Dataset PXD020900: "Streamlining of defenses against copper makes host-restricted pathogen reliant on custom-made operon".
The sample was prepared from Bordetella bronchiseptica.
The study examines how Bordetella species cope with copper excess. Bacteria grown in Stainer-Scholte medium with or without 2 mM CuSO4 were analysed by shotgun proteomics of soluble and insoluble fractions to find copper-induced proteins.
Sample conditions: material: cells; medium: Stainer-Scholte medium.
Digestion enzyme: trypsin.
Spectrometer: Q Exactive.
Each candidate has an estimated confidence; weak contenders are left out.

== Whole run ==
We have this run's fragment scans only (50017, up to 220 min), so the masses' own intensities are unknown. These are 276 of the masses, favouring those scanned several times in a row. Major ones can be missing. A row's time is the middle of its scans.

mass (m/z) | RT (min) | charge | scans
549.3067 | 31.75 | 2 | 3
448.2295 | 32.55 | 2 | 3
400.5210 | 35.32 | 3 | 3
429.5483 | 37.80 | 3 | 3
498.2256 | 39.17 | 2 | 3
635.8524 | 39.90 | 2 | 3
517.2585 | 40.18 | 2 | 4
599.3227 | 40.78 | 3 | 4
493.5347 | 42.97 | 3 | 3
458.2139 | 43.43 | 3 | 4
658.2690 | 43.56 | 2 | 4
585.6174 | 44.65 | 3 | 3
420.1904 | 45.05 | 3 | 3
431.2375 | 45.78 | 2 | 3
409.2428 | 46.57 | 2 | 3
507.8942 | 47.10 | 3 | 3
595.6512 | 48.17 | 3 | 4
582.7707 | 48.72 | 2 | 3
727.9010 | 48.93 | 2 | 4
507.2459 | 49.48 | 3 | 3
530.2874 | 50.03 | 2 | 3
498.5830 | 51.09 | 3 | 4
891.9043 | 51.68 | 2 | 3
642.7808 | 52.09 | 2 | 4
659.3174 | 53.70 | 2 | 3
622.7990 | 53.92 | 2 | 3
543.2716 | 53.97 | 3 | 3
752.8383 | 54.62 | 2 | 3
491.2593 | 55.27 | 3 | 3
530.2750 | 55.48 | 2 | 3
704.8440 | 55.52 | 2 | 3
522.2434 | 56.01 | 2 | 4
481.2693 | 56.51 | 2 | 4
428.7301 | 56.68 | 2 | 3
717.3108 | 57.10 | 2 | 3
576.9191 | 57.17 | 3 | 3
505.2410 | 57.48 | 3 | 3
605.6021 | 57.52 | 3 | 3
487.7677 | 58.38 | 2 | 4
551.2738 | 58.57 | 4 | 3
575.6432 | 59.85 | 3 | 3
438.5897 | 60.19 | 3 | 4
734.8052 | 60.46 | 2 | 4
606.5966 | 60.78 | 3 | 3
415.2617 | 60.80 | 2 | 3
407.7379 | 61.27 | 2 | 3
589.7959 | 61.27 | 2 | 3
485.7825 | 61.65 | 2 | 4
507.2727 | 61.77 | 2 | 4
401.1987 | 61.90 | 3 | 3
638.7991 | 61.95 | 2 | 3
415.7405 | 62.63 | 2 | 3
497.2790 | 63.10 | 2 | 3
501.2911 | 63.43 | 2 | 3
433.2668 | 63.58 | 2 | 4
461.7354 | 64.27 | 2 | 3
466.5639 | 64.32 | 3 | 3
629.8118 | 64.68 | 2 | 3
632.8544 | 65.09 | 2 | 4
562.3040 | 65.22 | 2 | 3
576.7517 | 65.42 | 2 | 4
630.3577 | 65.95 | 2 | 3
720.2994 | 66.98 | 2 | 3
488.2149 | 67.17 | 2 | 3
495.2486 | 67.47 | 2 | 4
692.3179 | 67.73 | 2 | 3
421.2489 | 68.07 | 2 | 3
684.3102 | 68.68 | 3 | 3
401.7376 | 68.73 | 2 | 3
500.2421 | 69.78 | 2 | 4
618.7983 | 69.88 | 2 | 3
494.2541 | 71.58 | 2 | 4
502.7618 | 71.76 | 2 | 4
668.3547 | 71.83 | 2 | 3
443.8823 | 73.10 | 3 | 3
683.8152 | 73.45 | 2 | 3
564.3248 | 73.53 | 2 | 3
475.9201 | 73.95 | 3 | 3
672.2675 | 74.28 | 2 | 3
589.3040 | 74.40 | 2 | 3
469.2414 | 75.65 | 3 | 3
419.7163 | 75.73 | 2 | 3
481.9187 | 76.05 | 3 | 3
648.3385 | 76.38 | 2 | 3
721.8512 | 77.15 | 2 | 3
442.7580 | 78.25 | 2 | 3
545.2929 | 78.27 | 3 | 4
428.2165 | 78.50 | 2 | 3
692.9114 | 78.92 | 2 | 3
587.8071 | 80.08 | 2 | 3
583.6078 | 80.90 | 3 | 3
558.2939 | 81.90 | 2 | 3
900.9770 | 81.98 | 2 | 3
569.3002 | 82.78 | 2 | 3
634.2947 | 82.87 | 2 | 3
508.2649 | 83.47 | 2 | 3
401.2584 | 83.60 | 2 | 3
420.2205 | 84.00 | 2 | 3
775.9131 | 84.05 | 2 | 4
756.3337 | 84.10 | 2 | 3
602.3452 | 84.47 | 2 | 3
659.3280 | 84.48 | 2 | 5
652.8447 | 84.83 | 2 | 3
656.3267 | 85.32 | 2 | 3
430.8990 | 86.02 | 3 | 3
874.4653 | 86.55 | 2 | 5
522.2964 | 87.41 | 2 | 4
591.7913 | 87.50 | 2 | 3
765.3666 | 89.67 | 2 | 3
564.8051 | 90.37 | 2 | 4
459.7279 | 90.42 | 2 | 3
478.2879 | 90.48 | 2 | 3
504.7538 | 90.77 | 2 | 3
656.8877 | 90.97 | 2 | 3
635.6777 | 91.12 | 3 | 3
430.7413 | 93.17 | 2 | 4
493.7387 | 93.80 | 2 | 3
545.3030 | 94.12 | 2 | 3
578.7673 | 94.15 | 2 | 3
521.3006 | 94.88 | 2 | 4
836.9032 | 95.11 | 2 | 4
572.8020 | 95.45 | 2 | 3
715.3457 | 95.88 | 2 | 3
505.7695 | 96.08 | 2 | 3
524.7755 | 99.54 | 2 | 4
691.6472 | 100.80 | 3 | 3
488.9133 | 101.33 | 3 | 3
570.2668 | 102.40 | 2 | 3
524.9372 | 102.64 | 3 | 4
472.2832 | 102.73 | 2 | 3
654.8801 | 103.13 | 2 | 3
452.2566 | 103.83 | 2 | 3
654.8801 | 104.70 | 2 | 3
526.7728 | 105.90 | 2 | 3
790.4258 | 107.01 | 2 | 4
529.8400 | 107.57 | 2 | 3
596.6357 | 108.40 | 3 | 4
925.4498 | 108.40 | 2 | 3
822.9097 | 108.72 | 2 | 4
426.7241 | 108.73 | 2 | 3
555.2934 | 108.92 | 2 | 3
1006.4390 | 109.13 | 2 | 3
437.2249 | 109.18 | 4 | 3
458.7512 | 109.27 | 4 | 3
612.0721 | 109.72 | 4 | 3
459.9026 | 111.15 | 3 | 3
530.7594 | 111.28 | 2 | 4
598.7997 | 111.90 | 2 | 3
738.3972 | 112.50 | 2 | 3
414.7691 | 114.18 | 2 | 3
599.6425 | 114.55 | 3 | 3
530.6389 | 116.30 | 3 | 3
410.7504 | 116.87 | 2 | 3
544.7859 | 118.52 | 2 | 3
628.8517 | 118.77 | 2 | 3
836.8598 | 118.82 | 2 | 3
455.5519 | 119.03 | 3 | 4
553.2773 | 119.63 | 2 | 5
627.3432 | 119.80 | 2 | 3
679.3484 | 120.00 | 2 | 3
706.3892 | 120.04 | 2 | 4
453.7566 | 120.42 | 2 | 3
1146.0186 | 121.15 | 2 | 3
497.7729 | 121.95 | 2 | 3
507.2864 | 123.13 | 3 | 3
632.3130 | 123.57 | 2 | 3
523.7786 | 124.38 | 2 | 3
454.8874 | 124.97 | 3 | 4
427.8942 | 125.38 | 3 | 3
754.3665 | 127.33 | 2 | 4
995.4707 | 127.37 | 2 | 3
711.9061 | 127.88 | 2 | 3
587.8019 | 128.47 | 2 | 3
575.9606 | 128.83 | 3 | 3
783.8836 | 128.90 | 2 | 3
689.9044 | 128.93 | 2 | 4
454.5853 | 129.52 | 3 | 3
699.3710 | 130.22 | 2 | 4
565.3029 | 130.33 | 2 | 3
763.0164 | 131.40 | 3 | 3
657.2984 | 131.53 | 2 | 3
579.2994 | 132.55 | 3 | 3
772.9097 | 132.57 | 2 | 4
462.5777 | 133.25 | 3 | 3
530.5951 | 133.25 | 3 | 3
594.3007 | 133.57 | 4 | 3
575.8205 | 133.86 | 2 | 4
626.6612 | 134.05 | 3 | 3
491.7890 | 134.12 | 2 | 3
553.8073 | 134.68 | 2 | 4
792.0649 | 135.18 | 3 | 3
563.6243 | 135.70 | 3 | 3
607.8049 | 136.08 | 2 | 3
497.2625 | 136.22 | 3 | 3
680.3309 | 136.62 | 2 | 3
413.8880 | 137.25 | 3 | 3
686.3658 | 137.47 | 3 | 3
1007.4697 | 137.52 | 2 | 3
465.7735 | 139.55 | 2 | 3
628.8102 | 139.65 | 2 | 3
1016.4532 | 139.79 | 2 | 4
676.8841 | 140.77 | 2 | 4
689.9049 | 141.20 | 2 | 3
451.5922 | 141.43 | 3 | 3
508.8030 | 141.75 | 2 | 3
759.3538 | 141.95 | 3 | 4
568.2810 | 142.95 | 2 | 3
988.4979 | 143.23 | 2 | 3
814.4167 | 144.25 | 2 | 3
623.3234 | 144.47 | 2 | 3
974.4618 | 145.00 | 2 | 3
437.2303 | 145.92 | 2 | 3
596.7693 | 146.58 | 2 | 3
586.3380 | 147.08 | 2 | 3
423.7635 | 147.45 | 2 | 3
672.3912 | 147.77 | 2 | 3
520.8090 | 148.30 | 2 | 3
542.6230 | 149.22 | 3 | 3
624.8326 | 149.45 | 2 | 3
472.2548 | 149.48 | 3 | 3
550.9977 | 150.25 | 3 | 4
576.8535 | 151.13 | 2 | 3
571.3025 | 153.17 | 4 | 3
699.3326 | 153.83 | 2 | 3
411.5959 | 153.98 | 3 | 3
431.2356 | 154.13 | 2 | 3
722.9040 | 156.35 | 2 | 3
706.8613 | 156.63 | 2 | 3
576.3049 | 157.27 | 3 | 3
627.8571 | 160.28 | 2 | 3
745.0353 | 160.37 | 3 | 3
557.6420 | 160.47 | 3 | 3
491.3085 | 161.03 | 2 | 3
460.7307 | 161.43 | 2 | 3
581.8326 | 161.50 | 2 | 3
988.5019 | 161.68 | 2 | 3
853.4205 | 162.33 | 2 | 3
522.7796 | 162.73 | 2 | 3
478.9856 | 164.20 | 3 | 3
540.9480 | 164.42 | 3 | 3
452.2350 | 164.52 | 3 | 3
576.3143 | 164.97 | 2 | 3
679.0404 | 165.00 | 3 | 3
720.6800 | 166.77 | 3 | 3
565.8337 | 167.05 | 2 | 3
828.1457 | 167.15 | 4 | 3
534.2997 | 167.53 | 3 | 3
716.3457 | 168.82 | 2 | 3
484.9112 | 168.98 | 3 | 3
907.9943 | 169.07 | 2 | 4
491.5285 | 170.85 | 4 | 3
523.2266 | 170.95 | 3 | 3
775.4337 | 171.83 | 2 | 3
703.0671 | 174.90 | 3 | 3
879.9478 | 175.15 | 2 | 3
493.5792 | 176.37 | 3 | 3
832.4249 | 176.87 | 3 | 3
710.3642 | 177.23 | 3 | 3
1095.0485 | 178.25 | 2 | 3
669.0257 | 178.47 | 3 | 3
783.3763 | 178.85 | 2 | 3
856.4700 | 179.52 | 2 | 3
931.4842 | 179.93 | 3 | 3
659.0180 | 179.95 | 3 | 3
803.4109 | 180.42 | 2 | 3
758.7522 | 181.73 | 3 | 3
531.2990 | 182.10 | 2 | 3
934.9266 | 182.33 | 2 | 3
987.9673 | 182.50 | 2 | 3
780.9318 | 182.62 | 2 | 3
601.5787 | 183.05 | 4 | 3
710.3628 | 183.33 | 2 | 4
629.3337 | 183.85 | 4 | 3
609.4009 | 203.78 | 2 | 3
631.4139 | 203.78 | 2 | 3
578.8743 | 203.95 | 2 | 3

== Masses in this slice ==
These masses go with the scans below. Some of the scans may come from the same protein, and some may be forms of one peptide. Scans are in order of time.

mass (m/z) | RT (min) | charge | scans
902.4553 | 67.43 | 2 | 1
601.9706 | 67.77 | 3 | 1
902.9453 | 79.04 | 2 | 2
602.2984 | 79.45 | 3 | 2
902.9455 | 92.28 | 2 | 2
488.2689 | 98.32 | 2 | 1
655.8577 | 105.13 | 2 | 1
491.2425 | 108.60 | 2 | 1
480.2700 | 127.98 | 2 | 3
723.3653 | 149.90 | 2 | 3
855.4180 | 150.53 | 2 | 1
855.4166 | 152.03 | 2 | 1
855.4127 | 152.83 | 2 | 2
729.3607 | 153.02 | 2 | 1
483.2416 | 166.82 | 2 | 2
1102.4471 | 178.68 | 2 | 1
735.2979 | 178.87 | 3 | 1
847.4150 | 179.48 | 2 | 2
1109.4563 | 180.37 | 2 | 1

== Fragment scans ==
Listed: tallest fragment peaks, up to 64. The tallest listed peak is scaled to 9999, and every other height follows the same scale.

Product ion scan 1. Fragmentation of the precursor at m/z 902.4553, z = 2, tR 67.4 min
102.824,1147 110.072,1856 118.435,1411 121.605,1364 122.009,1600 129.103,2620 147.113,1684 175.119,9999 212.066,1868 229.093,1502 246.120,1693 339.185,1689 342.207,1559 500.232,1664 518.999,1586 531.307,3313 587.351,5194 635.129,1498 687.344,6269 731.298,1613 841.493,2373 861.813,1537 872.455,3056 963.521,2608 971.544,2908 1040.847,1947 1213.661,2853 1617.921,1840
Rank 1: NGGQAYLEVGKPNNGGTK (90%)
What each peak is: y1 (147.113), y7 (687.344), y9 (872.455), y10 (971.544), y12 (1213.661), b3 (229.093), y1-H2O (129.103), b3-NH3 (212.066)

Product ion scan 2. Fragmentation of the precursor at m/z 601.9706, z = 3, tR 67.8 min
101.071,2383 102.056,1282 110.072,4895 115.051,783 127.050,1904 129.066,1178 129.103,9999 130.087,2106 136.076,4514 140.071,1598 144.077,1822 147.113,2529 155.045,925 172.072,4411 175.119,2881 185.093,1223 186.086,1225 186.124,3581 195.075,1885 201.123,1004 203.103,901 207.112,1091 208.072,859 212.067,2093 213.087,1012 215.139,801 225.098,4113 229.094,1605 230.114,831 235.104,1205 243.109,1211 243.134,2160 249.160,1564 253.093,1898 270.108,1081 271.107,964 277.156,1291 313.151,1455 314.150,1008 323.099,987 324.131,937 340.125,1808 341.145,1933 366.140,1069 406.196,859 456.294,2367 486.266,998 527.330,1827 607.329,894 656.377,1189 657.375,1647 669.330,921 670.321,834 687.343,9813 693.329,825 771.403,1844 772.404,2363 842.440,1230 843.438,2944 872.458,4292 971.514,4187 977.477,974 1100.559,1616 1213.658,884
The same neutral mass as scan 1, at another charge and at about the same time. Shared peaks include scan 1's b3, y1, y7, y9 and y12.
Rank 1: NGGQAYLEVGKPNNGGTK (90%)
What each peak is: y1 (147.113), y7 (687.343), y9 (872.458), y10 (971.514), y10²⁺ (486.266), y11 (1100.559), y12 (1213.658), y12²⁺ (607.329), b2 (172.072), b3 (229.094), y1-H2O (129.103), y1-NH3 (130.087), y5-NH3²⁺ (230.114), y7-H2O (669.330), y7-NH3 (670.321), b2-NH3 (155.045), b3-NH3 (212.067), b4-NH3 (340.125), a2 (144.077), int(GGQ) (243.109), int(YLE) (406.196), immonium Q (101.071), immonium E (102.056), immonium Y (136.076)
Probably mixed in: ETGAADEAPLAR (2+), giving y1 (175.119), y4 (456.294), y5 (527.330), y6 (656.377), y7 (771.403), y8 (842.440)

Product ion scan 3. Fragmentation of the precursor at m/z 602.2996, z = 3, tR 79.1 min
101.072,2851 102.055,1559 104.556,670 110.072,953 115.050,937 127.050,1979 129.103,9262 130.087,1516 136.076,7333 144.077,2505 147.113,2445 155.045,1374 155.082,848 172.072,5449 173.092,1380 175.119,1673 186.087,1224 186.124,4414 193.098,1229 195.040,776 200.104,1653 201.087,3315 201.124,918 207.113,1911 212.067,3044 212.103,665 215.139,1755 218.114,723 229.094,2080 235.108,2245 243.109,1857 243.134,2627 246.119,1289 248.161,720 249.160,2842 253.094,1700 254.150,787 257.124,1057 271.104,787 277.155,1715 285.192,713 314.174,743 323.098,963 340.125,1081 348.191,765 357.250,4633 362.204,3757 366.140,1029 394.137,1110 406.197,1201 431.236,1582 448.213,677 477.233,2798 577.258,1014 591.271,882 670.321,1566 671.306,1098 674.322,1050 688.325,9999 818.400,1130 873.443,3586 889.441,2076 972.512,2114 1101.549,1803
Relative to scan 1, the neutral mass is about 0.98 Da heavier. Recurring here: scan 1's b3 and y1. Shifted by that mass: scan 1's y7 to 688.325, y9 to 873.443, y10 to 972.512.
Rank 1: NGGQAYLEVGKPNN[+0.9840]GGTK (98%)
What each peak is: y1 (147.113), y2 (248.161), y4 (362.204), y5 (477.233), y6 (591.271), y7 (688.325), y9 (873.443), y10 (972.512), y11 (1101.549), b2 (172.072), b3 (229.094), y1-H2O (129.103), y1-NH3 (130.087), y4-NH3²⁺ (173.092), y7-H2O (670.321), y7-NH3 (671.306), b2-NH3 (155.045), b3-NH3 (212.067), b4-NH3 (340.125), a2 (144.077), int(GG) (115.050), int(GQ) (186.087), int(GK) (186.124), int(QA) (200.104), int(AY-CO) (207.113), int(PN) (212.103), int(LE-CO) (215.139), int(AY) (235.108), int(GGQ) (243.109), int(LE) (243.134), int(YL-CO) (249.160), int(GQA) (257.124), int(YL) (277.155), int(VGK) (285.192), int(AYL) (348.191), int(YLE) (406.197), immonium Q (101.072), immonium E (102.055), immonium Y (136.076)

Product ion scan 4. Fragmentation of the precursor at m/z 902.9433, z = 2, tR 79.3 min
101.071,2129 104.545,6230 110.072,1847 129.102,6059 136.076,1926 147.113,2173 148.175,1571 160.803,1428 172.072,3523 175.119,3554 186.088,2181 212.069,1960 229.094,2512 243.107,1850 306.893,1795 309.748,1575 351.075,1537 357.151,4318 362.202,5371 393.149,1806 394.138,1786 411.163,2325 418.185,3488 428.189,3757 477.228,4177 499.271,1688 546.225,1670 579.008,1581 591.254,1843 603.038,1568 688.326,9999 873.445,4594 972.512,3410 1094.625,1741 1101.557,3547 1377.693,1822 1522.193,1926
Same neutral mass as scan 3, in a different charge state and at about the same time. The peaks in common include scan 3's b3, y1, y4, y5, y7, y9, y10 and y11.
Rank 1: NGGQAYLEVGKPNN[+0.9840]GGTK (95%)
What each peak is: y1 (147.113), y4 (362.202), y5 (477.228), y7 (688.326), y9 (873.445), y10 (972.512), y11 (1101.557), y13 (1377.693), b2 (172.072), b3 (229.094), b4 (357.151), b5 (428.189), b6 (591.254), y1-H2O (129.102), b3-NH3 (212.069), b5-NH3 (411.163), int(GQ) (186.088), int(GGQ) (243.107), immonium Q (101.071), immonium Y (136.076)

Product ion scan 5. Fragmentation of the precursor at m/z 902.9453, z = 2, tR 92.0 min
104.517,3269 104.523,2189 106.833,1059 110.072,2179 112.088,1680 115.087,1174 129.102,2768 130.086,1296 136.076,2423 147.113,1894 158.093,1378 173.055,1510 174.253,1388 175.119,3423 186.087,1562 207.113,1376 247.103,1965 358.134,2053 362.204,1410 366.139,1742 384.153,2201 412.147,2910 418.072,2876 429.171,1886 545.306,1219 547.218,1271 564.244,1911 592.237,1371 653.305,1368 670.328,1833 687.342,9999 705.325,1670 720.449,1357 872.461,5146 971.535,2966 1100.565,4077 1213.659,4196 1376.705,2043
Relative to scan 1, this peptide measures about 0.98 Da heavier. Shared peaks include that scan's y1, y7, y9, y10 and y12.
Rank 1: N[+0.9840]GGQAYLEVGKPNNGGTK (95%)
What each peak is: y1 (147.113), y4 (362.204), y7 (687.342), y9 (872.461), y10 (971.535), y11 (1100.565), y12 (1213.659), y13 (1376.705), b2 (173.055), b4 (358.134), b5 (429.171), b6 (592.237), b7 (705.325), y1-H2O (129.102), y1-NH3 (130.086), y7-NH3 (670.328), b5-NH3 (412.147), a6 (564.244), int(GQ-CO) (158.093), int(GQ) (186.087), immonium Y (136.076)

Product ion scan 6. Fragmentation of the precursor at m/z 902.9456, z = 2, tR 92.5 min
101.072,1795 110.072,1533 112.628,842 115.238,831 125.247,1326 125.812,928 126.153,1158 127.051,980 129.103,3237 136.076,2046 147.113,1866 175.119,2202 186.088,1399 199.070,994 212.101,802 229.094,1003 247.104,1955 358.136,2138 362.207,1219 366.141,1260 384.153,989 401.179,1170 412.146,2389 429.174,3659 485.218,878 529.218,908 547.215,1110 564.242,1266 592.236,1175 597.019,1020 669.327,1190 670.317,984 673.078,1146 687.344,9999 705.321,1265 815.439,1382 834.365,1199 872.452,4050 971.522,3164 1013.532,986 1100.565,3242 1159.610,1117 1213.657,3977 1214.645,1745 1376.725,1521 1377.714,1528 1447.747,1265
Same precursor as scan 5. Recurring here: scan 5's y1, y4, y7, y9, y10, y11, y12 and y13.
Rank 1: N[+0.9840]GGQAYLEVGKPNNGGTK (55%); NGGQ[+0.9840]AYLEVGKPNNGGTK (45%)
What each peak is (first sequence): y1 (147.113), y4 (362.207), y7 (687.344), y8 (815.439), y9 (872.452), y10 (971.522), y11 (1100.565), y12 (1213.657), y13 (1376.725), y14 (1447.747), b4 (358.136), b5 (429.174), b6 (592.236), b7 (705.321), b8 (834.365), y1-H2O (129.103), y7-H2O (669.327), y7-NH3 (670.317), b5-NH3 (412.146), a5 (401.179), a6 (564.242), int(GQ) (186.088), int(NN) (229.094), immonium Q (101.072), immonium Y (136.076)

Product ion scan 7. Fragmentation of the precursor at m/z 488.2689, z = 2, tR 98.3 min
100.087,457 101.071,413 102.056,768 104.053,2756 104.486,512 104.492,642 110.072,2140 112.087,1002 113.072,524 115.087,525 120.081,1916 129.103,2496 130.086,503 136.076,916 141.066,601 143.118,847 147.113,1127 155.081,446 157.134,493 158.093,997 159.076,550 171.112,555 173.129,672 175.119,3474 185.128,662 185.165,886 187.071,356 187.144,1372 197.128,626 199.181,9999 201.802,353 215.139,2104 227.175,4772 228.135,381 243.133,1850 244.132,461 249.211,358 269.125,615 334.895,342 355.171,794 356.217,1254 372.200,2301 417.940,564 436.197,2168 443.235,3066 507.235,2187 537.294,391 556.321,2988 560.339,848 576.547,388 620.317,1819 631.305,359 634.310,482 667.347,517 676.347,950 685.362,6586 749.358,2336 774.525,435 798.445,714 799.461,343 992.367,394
Rank 1: LLELAGGM[+15.9949]R (99%)
What each peak is: y1 (175.119), y4 (436.197), y5 (507.235), y6 (620.317), y7 (749.358), b2 (227.175), b3 (356.217), y1-NH3 (158.093), y4-CH4SO (372.200), y5-CH4SO (443.235), y6-CH4SO (556.321), y7-CH4SO (685.362), y8-CH4SO (798.445), a2 (199.181), immonium E (102.056), immonium M (104.053), immonium R-NH3 (112.087)

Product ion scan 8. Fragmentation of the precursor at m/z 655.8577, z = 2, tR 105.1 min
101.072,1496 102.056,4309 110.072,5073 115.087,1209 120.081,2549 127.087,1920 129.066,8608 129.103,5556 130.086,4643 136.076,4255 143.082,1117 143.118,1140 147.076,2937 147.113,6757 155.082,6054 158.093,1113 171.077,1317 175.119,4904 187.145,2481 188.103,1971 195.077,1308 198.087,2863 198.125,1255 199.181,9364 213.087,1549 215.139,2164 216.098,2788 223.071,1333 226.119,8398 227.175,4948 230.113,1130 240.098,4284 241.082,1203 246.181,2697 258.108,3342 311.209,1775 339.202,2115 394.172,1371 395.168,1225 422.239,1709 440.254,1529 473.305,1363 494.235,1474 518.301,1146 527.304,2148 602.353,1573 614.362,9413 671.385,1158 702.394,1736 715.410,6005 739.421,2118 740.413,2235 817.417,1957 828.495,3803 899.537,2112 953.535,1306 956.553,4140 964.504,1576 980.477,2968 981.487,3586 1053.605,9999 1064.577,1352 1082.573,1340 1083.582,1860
Rank 1: EQPGALTPQTLR (99%)
What each peak is: y1 (175.119), y5 (614.362), y6 (715.410), y7 (828.495), y8 (899.537), y9 (956.553), y10 (1053.605), y10²⁺ (527.304), b2 (258.108), y1-NH3 (158.093), y10-H2O²⁺ (518.301), b2-H2O (240.098), b2-NH3 (241.082), b4-H2O (394.172), a1 (102.056), a2 (230.113), int(PGA) (226.119), int(PGAL) (339.202), int(LTPQ) (440.254), immonium Q (101.072)
Probably mixed in: LLETLHEGAVVK (2+), giving y1 (147.113), b2 (227.175), y2 (246.181), y5 (473.305), y6 (602.353), y9 (953.535), b9 (964.504)

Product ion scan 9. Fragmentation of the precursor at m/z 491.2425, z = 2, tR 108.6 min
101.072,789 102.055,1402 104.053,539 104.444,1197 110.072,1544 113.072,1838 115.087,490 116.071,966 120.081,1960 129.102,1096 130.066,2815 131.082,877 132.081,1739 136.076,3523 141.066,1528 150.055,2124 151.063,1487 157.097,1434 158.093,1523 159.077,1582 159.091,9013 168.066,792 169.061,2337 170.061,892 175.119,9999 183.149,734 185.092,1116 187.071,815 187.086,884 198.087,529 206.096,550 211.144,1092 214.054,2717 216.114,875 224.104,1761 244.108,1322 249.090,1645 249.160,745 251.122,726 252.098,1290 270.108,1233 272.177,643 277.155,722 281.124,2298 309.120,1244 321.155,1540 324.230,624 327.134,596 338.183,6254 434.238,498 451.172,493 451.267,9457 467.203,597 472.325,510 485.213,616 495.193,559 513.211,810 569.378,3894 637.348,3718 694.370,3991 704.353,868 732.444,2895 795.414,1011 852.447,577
Rank 1: EGTGWLYR (99%)
What each peak is: y1 (175.119), y2 (338.183), y3 (451.267), y4 (637.348), y5 (694.370), y6 (795.414), y7 (852.447), b2 (187.071), y1-NH3 (158.093), y2-NH3 (321.155), y3-NH3 (434.238), b2-H2O (169.061), b3-H2O (270.108), b4-H2O (327.134), b5-H2O (513.211), a1 (102.055), a2 (159.077), int(GW-CO) (216.114), int(GW) (244.108), int(LY-CO) (249.160), int(LY) (277.155), immonium Y (136.076), immonium W (159.091)

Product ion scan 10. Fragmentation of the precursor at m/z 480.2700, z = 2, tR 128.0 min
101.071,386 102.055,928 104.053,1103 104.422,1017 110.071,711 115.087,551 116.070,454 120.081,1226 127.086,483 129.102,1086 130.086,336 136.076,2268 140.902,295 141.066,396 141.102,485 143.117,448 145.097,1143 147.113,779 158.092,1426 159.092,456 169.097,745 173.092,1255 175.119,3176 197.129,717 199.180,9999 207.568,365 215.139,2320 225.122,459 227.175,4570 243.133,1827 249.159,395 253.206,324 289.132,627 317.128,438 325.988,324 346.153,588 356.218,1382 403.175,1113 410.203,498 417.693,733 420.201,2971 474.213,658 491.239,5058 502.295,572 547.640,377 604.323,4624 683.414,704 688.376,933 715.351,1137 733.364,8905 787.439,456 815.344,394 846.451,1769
Compared with scan 7, this peptide measures about 16.00 Da lighter. Shared peaks include scan 7's b2, b3 and y1. Moved by the same mass: that scan's y4 to 420.201, y5 to 491.239, y6 to 604.323, y7 to 733.364.
Rank 1: LLELAGGMR (99%)
What each peak is: y1 (175.119), y4 (420.201), y5 (491.239), y6 (604.323), y7 (733.364), y8 (846.451), b2 (227.175), b3 (356.218), y1-NH3 (158.092), y2-NH3 (289.132), y3-NH3 (346.153), y4-NH3 (403.175), y5-NH3 (474.213), y7-H2O (715.351), a2 (199.180), int(LE-CO) (215.139), int(LE-H2O) (225.122), int(LE) (243.133), int(AGGM) (317.128), immonium E (102.055), immonium M (104.053)

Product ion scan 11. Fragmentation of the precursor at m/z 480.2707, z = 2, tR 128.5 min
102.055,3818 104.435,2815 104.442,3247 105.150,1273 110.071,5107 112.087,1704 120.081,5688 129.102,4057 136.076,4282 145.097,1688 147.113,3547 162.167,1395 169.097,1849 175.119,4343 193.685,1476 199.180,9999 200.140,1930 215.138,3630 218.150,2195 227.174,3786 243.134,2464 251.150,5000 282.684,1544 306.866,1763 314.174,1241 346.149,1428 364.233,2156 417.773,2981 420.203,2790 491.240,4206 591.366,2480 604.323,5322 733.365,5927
Same precursor as scan 10. The peaks in common include that scan's b2, y1, y4, y5, y6 and y7.
Rank 1: LLELAGGMR (99%)
What each peak is: y1 (175.119), y4 (420.203), y5 (491.240), y6 (604.323), y7 (733.365), b2 (227.174), a2 (199.180), int(ELA) (314.174), immonium E (102.055), immonium R-NH3 (112.087)

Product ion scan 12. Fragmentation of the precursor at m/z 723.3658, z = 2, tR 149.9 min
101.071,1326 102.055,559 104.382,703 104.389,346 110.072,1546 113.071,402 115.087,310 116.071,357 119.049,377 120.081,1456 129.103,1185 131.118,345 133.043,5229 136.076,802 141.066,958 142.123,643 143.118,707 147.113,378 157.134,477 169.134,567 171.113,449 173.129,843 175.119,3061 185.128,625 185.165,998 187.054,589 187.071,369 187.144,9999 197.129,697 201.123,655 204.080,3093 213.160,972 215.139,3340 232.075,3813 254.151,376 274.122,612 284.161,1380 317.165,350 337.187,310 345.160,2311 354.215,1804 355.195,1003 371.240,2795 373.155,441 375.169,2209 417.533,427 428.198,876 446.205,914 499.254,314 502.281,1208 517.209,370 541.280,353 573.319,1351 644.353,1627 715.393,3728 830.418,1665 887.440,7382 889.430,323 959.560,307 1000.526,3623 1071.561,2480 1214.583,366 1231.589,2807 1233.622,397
Rank 1: TIC[+57.0215]ALGDAAAMPVR (99%)
What each peak is: y1 (175.119), y3 (371.240), y4 (502.281), y5 (573.319), y6 (644.353), y7 (715.393), y8 (830.418), y9 (887.440), y10 (1000.526), y11 (1071.561), y12 (1231.589), b2 (215.139), b3 (375.169), b4 (446.205), y3-NH3 (354.215), b2-H2O (197.129), b4-H2O (428.198), b5-H2O (541.280), a2 (187.144), int(LG-CO) (143.118), int(AL-CO) (157.134), int(LG) (171.113), int(AL) (185.128), int(DA) (187.071), int(C[+57.0215]A-CO) (204.080), int(C[+57.0215]A) (232.075), int(IC[+57.0215]) (274.122), int(IC[+57.0215]A) (345.160), immonium C(cam) (133.043)

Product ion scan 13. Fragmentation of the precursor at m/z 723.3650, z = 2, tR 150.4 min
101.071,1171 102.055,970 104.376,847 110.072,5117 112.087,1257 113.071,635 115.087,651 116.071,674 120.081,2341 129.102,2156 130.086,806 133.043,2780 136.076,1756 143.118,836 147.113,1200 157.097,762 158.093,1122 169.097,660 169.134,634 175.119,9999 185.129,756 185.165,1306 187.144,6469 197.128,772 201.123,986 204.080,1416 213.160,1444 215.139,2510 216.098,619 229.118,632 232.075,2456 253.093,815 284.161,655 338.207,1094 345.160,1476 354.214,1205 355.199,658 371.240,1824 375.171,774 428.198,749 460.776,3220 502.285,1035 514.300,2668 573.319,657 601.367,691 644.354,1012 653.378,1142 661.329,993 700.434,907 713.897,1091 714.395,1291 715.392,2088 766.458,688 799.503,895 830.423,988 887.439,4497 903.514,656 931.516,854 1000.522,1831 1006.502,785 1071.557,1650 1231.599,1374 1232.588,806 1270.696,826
The same precursor as scan 12. Shared peaks include scan 12's y5, y6, y7, y8, y9, y10, y11 and y12.
Rank 1: TIC[+57.0215]ALGDAAAMPVR (99%)
What each peak is: y1 (175.119), y3 (371.240), y4 (502.285), y5 (573.319), y6 (644.354), y7 (715.392), y8 (830.423), y9 (887.439), y10 (1000.522), y11 (1071.557), y12 (1231.599), b2 (215.139), b3 (375.171), y1-NH3 (158.093), y3-NH3 (354.214), b2-H2O (197.128), b4-H2O (428.198), a2 (187.144), int(AL) (185.129), int(C[+57.0215]A-CO) (204.080), int(C[+57.0215]A) (232.075), int(IC[+57.0215]A) (345.160), immonium R-NH3 (112.087), immonium C(cam) (133.043)

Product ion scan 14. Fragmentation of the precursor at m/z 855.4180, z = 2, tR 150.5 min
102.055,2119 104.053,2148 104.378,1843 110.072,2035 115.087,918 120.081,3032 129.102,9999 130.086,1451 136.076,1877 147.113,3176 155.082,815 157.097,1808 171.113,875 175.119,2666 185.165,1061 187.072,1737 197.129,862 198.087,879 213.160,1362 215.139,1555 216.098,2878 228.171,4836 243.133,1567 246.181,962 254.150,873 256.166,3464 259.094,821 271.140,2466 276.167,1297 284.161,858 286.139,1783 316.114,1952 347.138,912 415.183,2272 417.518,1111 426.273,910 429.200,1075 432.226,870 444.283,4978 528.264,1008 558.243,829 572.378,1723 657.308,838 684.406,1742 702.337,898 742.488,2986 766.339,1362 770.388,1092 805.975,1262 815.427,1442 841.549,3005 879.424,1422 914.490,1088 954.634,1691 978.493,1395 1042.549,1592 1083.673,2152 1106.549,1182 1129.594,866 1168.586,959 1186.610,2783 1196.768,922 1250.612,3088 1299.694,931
Rank 1: AGSMLGSGAVIVM[+15.9949]DETR (99%)
What each peak is: y1 (175.119), y2 (276.167), y6 (766.339), y7 (879.424), y8 (978.493), y10 (1106.549), y12 (1250.612), b3 (216.098), b4 (347.138), y6-CH4SO (702.337), y7-CH4SO (815.427), y8-CH4SO (914.490), y10-CH4SO (1042.549), y12-CH4SO (1186.610), y13-CH4SO (1299.694), b3-H2O (198.087), immonium E (102.055), immonium M (104.053)

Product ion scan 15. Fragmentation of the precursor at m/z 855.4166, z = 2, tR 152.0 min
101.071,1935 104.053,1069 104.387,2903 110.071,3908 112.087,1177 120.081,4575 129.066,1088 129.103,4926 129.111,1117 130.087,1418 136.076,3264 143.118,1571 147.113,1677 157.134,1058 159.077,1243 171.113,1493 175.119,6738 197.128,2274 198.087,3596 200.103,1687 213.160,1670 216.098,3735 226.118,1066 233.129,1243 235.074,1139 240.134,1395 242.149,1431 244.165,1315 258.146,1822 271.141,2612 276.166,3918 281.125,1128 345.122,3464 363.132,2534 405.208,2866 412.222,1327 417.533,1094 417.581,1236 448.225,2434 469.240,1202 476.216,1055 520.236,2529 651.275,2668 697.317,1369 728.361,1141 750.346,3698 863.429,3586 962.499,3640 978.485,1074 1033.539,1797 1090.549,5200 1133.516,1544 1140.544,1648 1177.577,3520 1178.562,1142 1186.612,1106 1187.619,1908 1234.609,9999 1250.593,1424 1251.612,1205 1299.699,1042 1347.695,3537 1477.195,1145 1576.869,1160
The same precursor as scan 14. A modification may sit on another residue here, which would move the fragments between the two sites. The peaks in common include scan 14's b3, y1 and y2.
Rank 1: AGSM[+15.9949]LGSGAVIVMDETR (99%)
What each peak is: y1 (175.119), y2 (276.166), y3 (405.208), y4 (520.236), y5 (651.275), y6 (750.346), y7 (863.429), y8 (962.499), y9 (1033.539), y10 (1090.549), y11 (1177.577), y12 (1234.609), y13 (1347.695), b2 (129.066), b3 (216.098), b4 (363.132), b5 (476.216), b3-H2O (198.087), b4-H2O (345.122), b5-CH4SO (412.222), b6-CH4SO (469.240), a2 (101.071), a5 (448.225), int(LG-CO) (143.118), int(LG) (171.113), int(VI) (213.160), int(SM[+15.9949]) (235.074), int(LGS-H2O) (240.134), int(LGS) (258.146), immonium M (104.053), immonium R-NH3 (112.087)

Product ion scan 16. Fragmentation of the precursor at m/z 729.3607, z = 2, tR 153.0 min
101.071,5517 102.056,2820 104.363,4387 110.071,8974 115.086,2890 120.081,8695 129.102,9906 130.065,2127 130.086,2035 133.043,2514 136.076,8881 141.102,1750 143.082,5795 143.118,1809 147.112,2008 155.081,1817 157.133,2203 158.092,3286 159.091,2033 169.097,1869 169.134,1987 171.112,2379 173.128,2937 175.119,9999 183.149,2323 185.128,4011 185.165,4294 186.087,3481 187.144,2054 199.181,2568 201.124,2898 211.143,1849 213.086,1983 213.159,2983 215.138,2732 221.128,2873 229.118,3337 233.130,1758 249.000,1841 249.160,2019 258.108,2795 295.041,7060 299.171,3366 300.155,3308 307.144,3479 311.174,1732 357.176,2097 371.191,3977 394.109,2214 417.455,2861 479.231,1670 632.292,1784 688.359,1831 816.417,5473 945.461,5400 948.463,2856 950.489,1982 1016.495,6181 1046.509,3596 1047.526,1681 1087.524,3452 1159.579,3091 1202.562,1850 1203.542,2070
Rank 1: AALDAAEQELEAAR (90%)
What each peak is: y1 (175.119), y6 (688.359), y7 (816.417), y8 (945.461), y9 (1016.495), y10 (1087.524), y11 (1202.562), b2 (143.082), b4 (371.191), y1-NH3 (158.092), a2 (115.086), int(DAA) (258.108), int(ALD) (300.155), immonium Q (101.071), immonium E (102.056)

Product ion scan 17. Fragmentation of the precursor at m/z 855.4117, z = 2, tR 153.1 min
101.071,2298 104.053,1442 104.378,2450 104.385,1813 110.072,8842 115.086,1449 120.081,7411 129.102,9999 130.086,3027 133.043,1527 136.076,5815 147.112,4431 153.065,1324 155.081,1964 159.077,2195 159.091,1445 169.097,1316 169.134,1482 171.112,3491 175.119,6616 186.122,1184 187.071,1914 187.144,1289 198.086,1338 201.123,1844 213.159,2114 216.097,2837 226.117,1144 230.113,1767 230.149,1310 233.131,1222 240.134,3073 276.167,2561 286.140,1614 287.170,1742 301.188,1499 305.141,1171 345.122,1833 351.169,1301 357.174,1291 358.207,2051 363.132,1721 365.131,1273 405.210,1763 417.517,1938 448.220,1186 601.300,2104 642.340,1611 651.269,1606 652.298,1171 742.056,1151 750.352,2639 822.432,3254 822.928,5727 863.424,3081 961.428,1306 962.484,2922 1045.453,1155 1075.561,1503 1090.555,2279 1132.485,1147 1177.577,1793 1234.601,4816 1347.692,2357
The same precursor as scan 15. The peaks in common include that scan's y5, y6, y7, y8, y10, y11, y12 and y13.
Rank 1: AGSM[+15.9949]LGSGAVIVMDETR (99%)
What each peak is: y1 (175.119), y2 (276.167), y3 (405.210), y5 (651.269), y6 (750.352), y7 (863.424), y8 (962.484), y10 (1090.555), y11 (1177.577), y12 (1234.601), y13 (1347.692), b3 (216.097), b4 (363.132), b3-H2O (198.086), b4-H2O (345.122), a2 (101.071), immonium M (104.053)

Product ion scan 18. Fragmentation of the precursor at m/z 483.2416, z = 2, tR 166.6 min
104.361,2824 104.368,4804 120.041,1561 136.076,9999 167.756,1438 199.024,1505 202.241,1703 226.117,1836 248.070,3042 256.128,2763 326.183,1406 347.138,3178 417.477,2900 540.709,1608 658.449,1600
Rank 1: SC[+57.0215]VVPQYL (90%)
What each peak is: b2 (248.070), b3 (347.138), immonium Y (136.076)

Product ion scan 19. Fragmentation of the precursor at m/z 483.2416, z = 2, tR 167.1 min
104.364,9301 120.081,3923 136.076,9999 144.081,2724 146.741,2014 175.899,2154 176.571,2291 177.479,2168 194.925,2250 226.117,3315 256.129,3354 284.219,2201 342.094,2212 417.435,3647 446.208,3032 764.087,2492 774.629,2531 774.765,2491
Rank 1: SC[+57.0215]VVPQYL (60%)
What each peak is: b4 (446.208), immonium Y (136.076)

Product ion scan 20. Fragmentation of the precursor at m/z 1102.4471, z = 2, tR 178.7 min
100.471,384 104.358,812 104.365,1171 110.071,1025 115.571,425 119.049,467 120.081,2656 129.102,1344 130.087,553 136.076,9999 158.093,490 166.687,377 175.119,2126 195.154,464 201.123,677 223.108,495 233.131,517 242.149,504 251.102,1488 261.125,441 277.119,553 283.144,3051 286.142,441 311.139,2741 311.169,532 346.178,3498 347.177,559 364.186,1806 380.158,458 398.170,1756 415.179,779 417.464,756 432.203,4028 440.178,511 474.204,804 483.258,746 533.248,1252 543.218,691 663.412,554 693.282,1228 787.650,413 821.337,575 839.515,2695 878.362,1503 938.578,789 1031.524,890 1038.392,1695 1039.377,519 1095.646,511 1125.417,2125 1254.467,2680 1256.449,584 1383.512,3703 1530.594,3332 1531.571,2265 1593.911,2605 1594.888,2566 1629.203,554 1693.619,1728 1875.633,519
Rank 1: LSYFYFEESC[+57.0215]GQC[+57.0215]TPC[+57.0215]R (99%)
What each peak is: y1 (175.119), y3 (432.203), y4 (533.248), y5 (693.282), y6 (821.337), y7 (878.362), y8 (1038.392), y9 (1125.417), y10 (1254.467), y11 (1383.512), y12 (1530.594), b2 (201.123), b3 (364.186), y1-NH3 (158.093), y3-NH3 (415.179), b3-H2O (346.178), int(SY-CO) (223.108), int(SY) (251.102), int(FE) (277.119), int(YF-CO) (283.144), int(YF) (311.139), int(SYF-H2O) (380.158), int(SYF) (398.170), int(YFY) (474.204), immonium F (120.081), immonium Y (136.076)

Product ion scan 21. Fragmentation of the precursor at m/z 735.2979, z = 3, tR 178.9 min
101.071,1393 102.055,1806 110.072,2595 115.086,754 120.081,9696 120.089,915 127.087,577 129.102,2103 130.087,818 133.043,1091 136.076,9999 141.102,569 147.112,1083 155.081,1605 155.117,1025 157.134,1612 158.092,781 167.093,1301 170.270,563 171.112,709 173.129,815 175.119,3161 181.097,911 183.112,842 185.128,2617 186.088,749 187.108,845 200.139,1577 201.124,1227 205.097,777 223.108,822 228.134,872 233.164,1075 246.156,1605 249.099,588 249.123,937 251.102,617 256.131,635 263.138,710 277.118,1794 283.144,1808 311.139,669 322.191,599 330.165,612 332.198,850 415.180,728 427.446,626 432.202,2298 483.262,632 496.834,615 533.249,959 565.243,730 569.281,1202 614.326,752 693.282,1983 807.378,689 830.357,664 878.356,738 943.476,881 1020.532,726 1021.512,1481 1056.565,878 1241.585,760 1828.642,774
The same neutral mass as scan 20, in a different charge state and at about the same time. Shared peaks include that scan's b2, y1, y3, y4, y5 and y7.
Rank 1: LSYFYFEESC[+57.0215]GQC[+57.0215]TPC[+57.0215]R (90%)
What each peak is: y1 (175.119), y3 (432.202), y4 (533.249), y5 (693.282), y7 (878.356), b2 (201.124), y1-NH3 (158.092), y3-NH3 (415.180), b2-H2O (183.112), a2 (173.129), immonium Q (101.071), immonium E (102.055), immonium F (120.081), immonium C(cam) (133.043), immonium Y (136.076)

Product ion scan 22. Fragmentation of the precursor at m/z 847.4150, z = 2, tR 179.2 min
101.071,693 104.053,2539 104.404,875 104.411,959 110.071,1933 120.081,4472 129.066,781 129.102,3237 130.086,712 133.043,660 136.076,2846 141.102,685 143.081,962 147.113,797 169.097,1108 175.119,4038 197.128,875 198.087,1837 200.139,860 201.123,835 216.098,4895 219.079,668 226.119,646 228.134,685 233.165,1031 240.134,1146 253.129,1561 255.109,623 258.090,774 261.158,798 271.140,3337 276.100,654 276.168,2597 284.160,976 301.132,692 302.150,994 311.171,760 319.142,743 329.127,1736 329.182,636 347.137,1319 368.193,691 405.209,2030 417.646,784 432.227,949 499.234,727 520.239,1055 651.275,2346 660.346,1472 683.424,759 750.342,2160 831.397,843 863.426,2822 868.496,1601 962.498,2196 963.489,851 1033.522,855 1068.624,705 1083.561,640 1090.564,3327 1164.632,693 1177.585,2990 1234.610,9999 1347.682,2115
Against scan 17, the neutral mass is about 15.99 Da lighter. Recurring here: that scan's y5, y6, y7, y8, y10, y11, y12 and y13. Moved by the same mass: scan 17's b4 to 347.137.
Rank 1: AGSMLGSGAVIVMDETR (99%)
What each peak is: y1 (175.119), y2 (276.168), y3 (405.209), y4 (520.239), y5 (651.275), y6 (750.342), y7 (863.426), y8 (962.498), y9 (1033.522), y10 (1090.564), y11 (1177.585), y12 (1234.610), y13 (1347.682), b2 (129.066), b3 (216.098), b4 (347.137), b10 (831.397), b3-H2O (198.087), b4-H2O (329.127), b6-H2O (499.234), a2 (101.071), a4 (319.142), int(SM) (219.079), int(GAV) (228.134), int(GSM-H2O) (258.090), int(GSM) (276.100), immonium M (104.053)

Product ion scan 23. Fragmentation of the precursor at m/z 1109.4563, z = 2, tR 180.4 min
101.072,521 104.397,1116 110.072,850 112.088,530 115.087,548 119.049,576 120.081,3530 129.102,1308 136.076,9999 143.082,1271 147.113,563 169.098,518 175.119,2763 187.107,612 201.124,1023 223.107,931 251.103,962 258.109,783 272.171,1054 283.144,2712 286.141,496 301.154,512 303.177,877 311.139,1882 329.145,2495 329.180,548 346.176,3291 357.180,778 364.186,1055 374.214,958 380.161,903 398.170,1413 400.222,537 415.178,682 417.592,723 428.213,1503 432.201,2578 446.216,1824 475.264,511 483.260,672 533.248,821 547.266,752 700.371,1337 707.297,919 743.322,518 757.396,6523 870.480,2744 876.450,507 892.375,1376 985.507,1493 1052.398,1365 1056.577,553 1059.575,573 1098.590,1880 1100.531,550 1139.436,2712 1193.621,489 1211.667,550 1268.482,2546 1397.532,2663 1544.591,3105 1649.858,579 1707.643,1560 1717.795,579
Against scan 20, the neutral mass is about 14.02 Da heavier. Shared peaks include scan 20's b2, b3, y1, y3 and y4. Moved by the same mass: that scan's y5 to 707.297, y7 to 892.375, y8 to 1052.398, y9 to 1139.436, y10 to 1268.482.
Rank 1: LSYFYFEESC[+57.0215]GQC[+71.0371]TPC[+57.0215]R (90%)
What each peak is: y1 (175.119), y3 (432.201), y4 (533.248), y5 (707.297), y7 (892.375), y8 (1052.398), y9 (1139.436), y10 (1268.482), y11 (1397.532), y12 (1544.591), y13 (1707.643), b2 (201.124), b3 (364.186), y3-NH3 (415.178), b3-H2O (346.176), int(SY-CO) (223.107), int(SY) (251.103), int(YF-CO) (283.144), int(YF) (311.139), int(SYF-H2O) (380.161), int(SYF) (398.170), immonium Q (101.072), immonium R-NH3 (112.088), immonium F (120.081), immonium Y (136.076)

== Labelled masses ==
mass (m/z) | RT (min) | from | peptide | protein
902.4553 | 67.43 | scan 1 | NGGQAYLEVGKPNNGGTK | nuoF
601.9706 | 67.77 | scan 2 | NGGQAYLEVGKPNNGGTK | nuoF
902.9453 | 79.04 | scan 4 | NGGQAYLEVGKPNN[+0.9840]GGTK | nuoF
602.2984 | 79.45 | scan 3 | NGGQAYLEVGKPNN[+0.9840]GGTK | nuoF
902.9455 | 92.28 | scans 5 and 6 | N[+0.9840]GGQAYLEVGKPNNGGTK | nuoF
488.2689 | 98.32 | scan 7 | LLELAGGM[+15.9949]R | nuoF
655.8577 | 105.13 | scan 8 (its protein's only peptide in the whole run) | EQPGALTPQTLR | Alpha/beta hydrolase family protein (A0ABR4RI36) (rests on one peptide)
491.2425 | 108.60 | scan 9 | EGTGWLYR | nuoF
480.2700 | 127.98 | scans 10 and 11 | LLELAGGMR | nuoF
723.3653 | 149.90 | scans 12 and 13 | TIC[+57.0215]ALGDAAAMPVR | nuoF
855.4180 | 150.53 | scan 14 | AGSMLGSGAVIVM[+15.9949]DETR | nuoF
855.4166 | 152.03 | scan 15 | AGSM[+15.9949]LGSGAVIVMDETR | nuoF
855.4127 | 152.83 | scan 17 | AGSM[+15.9949]LGSGAVIVMDETR | nuoF
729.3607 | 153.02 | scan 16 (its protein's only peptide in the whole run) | AALDAAEQELEAAR | UPF0229 protein L490_4161 (A0ABR4RJS7) (rests on one peptide)
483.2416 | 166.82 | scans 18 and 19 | SC[+57.0215]VVPQYL | nuoF
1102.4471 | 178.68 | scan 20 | LSYFYFEESC[+57.0215]GQC[+57.0215]TPC[+57.0215]R | nuoF
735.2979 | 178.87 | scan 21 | LSYFYFEESC[+57.0215]GQC[+57.0215]TPC[+57.0215]R | nuoF
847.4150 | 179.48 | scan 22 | AGSMLGSGAVIVMDETR | nuoF
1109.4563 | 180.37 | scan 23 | LSYFYFEESC[+57.0215]GQC[+71.0371]TPC[+57.0215]R | nuoF

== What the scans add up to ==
- Scans 1, 2, 3, 4, 5, 6, 7, 9, 10, 11, 12, 13, 14, 15, 17, 18, 20, 21, 22 and 23: 7 peptides of NADH-quinone oxidoreductase subunit F (nuoF, A0ABR4RLX1). These scans cover residues 253-270, 295-303, 339-355, 364-388, 417-430 and 448-455 of its 455 residues. Scan 19 may belong here too.